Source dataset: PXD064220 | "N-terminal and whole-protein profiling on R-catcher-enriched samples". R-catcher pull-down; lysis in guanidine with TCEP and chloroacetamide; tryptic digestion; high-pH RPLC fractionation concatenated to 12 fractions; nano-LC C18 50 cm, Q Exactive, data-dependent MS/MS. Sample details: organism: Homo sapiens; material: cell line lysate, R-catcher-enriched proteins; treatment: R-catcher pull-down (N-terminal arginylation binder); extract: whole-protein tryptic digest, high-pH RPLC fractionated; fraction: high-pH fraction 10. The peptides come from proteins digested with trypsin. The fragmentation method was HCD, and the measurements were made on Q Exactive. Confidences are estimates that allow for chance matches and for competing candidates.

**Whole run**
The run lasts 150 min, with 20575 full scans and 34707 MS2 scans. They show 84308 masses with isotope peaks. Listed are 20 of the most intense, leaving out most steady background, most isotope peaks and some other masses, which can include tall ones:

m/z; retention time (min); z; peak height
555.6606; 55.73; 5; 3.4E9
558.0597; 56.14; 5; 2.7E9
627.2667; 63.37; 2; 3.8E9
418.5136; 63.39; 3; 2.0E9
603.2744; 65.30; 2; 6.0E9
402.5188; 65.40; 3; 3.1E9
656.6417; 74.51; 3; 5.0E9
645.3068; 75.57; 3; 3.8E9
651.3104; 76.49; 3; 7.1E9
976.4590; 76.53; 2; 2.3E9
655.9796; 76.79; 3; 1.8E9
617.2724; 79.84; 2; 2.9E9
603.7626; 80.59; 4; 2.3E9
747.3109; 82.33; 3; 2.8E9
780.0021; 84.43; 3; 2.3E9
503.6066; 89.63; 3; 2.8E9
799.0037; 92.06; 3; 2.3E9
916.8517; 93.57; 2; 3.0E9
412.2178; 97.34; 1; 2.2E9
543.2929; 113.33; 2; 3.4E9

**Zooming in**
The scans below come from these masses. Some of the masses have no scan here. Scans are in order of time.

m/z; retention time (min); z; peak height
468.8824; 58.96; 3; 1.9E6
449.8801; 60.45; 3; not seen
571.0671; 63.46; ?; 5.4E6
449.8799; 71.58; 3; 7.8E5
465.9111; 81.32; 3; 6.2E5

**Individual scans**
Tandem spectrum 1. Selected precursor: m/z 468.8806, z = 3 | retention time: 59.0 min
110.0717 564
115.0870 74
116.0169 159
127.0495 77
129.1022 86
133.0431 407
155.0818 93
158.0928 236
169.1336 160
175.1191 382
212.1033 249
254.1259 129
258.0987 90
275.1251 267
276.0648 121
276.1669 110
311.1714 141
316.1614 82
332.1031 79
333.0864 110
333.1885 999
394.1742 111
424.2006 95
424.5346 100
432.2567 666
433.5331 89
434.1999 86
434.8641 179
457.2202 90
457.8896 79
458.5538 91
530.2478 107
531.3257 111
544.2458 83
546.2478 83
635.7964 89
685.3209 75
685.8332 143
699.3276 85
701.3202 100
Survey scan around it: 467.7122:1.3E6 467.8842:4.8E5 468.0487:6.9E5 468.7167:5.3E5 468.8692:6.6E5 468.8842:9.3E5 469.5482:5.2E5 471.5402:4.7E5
Ion assignments: Imm-C(cam) (133.0431); y1-NH3+ (158.0928); y1+ (175.1191); y2+ (276.1669); y3-NH3+ (316.1614); int(GC(+57.02)N) (332.1031); int(C(+57.02)DG) (333.0864); y3+ (333.1885); y4+ (432.2567); y5+ (531.3257)
Call: IC(+57.02)DGC(+57.02)NGPVVGTR, probability 80%

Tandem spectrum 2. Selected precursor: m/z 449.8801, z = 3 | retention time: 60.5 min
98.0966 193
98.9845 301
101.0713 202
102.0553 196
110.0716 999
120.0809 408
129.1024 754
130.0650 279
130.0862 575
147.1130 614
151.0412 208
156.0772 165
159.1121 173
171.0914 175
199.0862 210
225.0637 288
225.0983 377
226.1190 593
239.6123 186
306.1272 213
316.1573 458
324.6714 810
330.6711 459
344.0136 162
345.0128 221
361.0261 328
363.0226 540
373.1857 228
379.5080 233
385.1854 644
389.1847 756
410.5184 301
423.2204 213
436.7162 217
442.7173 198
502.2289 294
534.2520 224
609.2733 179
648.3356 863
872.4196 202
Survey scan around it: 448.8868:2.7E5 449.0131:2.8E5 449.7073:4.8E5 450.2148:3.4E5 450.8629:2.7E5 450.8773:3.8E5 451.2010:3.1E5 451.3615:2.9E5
Ion assignments: Imm-Q (101.0713); Imm-E (102.0553); Imm-H (110.0716); Imm-F (120.0809); y1-H2O+ (129.1024); y1-NH3+ (130.0862); y1+ (147.1130); y5-NH3++ (316.1573); y5++ (324.6714); int(PQF) (373.1857); y3+ (423.2204); y7++ (436.7162); int(PQFE) (502.2289); y4-NH3+ (534.2520); y5+ (648.3356); y7+ (872.4196)
Call: MASWSHPQFEK, probability 45%

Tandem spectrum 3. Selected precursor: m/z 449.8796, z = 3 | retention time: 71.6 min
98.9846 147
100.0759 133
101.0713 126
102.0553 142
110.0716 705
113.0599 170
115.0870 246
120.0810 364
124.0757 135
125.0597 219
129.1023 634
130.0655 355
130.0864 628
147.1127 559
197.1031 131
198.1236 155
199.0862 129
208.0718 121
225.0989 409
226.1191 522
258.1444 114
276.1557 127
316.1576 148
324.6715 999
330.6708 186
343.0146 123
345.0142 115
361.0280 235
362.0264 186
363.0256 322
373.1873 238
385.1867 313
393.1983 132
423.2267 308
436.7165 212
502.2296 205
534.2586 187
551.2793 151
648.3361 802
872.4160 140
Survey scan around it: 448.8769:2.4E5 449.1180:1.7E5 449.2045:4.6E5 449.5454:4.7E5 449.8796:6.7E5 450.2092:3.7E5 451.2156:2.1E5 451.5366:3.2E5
Ion assignments: Imm-Q (101.0713); Imm-E (102.0553); Imm-H (110.0716); Imm-F (120.0810); y1-H2O+ (129.1023); y1-NH3+ (130.0864); y1+ (147.1127); int(SH-CO) (197.1031); int(PQ-CO) (198.1236); int(SH) (225.0989); int(PQ) (226.1191); y2-H2O+ (258.1444); y2+ (276.1557); y5-NH3++ (316.1576); y5++ (324.6715); int(PQF) (373.1873); y6++ (393.1983); y3+ (423.2267); y7++ (436.7165); int(PQFE) (502.2296); y4-NH3+ (534.2586); y4+ (551.2793); y5+ (648.3361); y7+ (872.4160)
Call: MASWSHPQFEK, probability 90%

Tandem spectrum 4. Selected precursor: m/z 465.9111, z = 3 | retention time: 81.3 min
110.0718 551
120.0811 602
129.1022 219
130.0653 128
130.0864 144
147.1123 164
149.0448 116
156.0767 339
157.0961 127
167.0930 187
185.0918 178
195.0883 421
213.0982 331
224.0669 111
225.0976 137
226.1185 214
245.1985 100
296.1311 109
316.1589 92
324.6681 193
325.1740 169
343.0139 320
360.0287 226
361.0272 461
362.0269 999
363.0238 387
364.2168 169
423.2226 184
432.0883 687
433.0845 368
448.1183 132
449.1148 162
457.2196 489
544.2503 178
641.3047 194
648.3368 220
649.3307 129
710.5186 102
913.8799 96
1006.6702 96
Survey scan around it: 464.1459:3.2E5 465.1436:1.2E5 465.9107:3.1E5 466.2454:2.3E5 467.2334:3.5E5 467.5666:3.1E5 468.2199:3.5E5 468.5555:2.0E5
Ion assignments: Imm-H (110.0718); Imm-F (120.0811); y1+ (156.0767); a2+ (167.0930); b2+ (195.0883); y2+ (213.0982); y4+ (457.2196); y5+ (544.2503); y6+ (641.3047)
Call: GHTKLAFPSPFGH, probability 99%

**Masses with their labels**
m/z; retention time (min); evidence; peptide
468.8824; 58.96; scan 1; IC(+57.02)DGC(+57.02)NGPVVGTR (uncertain)
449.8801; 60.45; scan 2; MASWSHPQFEK (only a guess)
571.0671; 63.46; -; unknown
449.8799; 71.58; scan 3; MASWSHPQFEK
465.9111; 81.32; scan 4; GHTKLAFPSPFGH